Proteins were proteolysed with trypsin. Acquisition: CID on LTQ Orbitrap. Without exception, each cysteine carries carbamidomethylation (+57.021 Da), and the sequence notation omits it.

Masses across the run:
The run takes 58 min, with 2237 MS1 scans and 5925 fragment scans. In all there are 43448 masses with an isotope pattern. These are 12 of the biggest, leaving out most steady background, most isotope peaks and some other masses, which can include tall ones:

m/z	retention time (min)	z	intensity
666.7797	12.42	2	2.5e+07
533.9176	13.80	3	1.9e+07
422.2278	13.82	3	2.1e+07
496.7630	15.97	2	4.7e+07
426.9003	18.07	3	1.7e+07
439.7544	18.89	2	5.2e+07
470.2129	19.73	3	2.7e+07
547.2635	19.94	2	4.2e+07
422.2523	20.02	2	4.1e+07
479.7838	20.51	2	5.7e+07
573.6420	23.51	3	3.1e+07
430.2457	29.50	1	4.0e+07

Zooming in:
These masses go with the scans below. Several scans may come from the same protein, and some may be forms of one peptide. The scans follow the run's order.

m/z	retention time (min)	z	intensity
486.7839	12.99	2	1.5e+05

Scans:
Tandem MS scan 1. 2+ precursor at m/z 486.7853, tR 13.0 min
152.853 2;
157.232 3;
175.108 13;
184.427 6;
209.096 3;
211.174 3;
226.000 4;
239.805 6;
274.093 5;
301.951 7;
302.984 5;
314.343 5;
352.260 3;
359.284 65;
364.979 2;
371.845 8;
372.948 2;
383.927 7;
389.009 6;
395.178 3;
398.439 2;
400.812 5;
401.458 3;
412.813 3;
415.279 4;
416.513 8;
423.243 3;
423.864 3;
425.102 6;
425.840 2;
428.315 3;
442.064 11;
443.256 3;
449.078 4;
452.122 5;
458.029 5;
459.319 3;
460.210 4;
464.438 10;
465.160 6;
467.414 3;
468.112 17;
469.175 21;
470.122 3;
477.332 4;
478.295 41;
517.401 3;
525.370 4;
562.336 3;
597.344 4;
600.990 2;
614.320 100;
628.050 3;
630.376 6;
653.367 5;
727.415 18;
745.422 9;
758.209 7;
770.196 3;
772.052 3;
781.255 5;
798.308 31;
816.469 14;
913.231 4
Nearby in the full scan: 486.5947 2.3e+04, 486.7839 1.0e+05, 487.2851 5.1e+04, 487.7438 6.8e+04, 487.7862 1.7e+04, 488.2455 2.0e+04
Fragment ions: y7 745.422, y8 816.469, b6 614.320, b7 727.415
Putative IDs:
- RAAVTDIAR, probability 0.75

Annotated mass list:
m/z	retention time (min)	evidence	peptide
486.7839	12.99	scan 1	RAAVTDIAR (uncertain)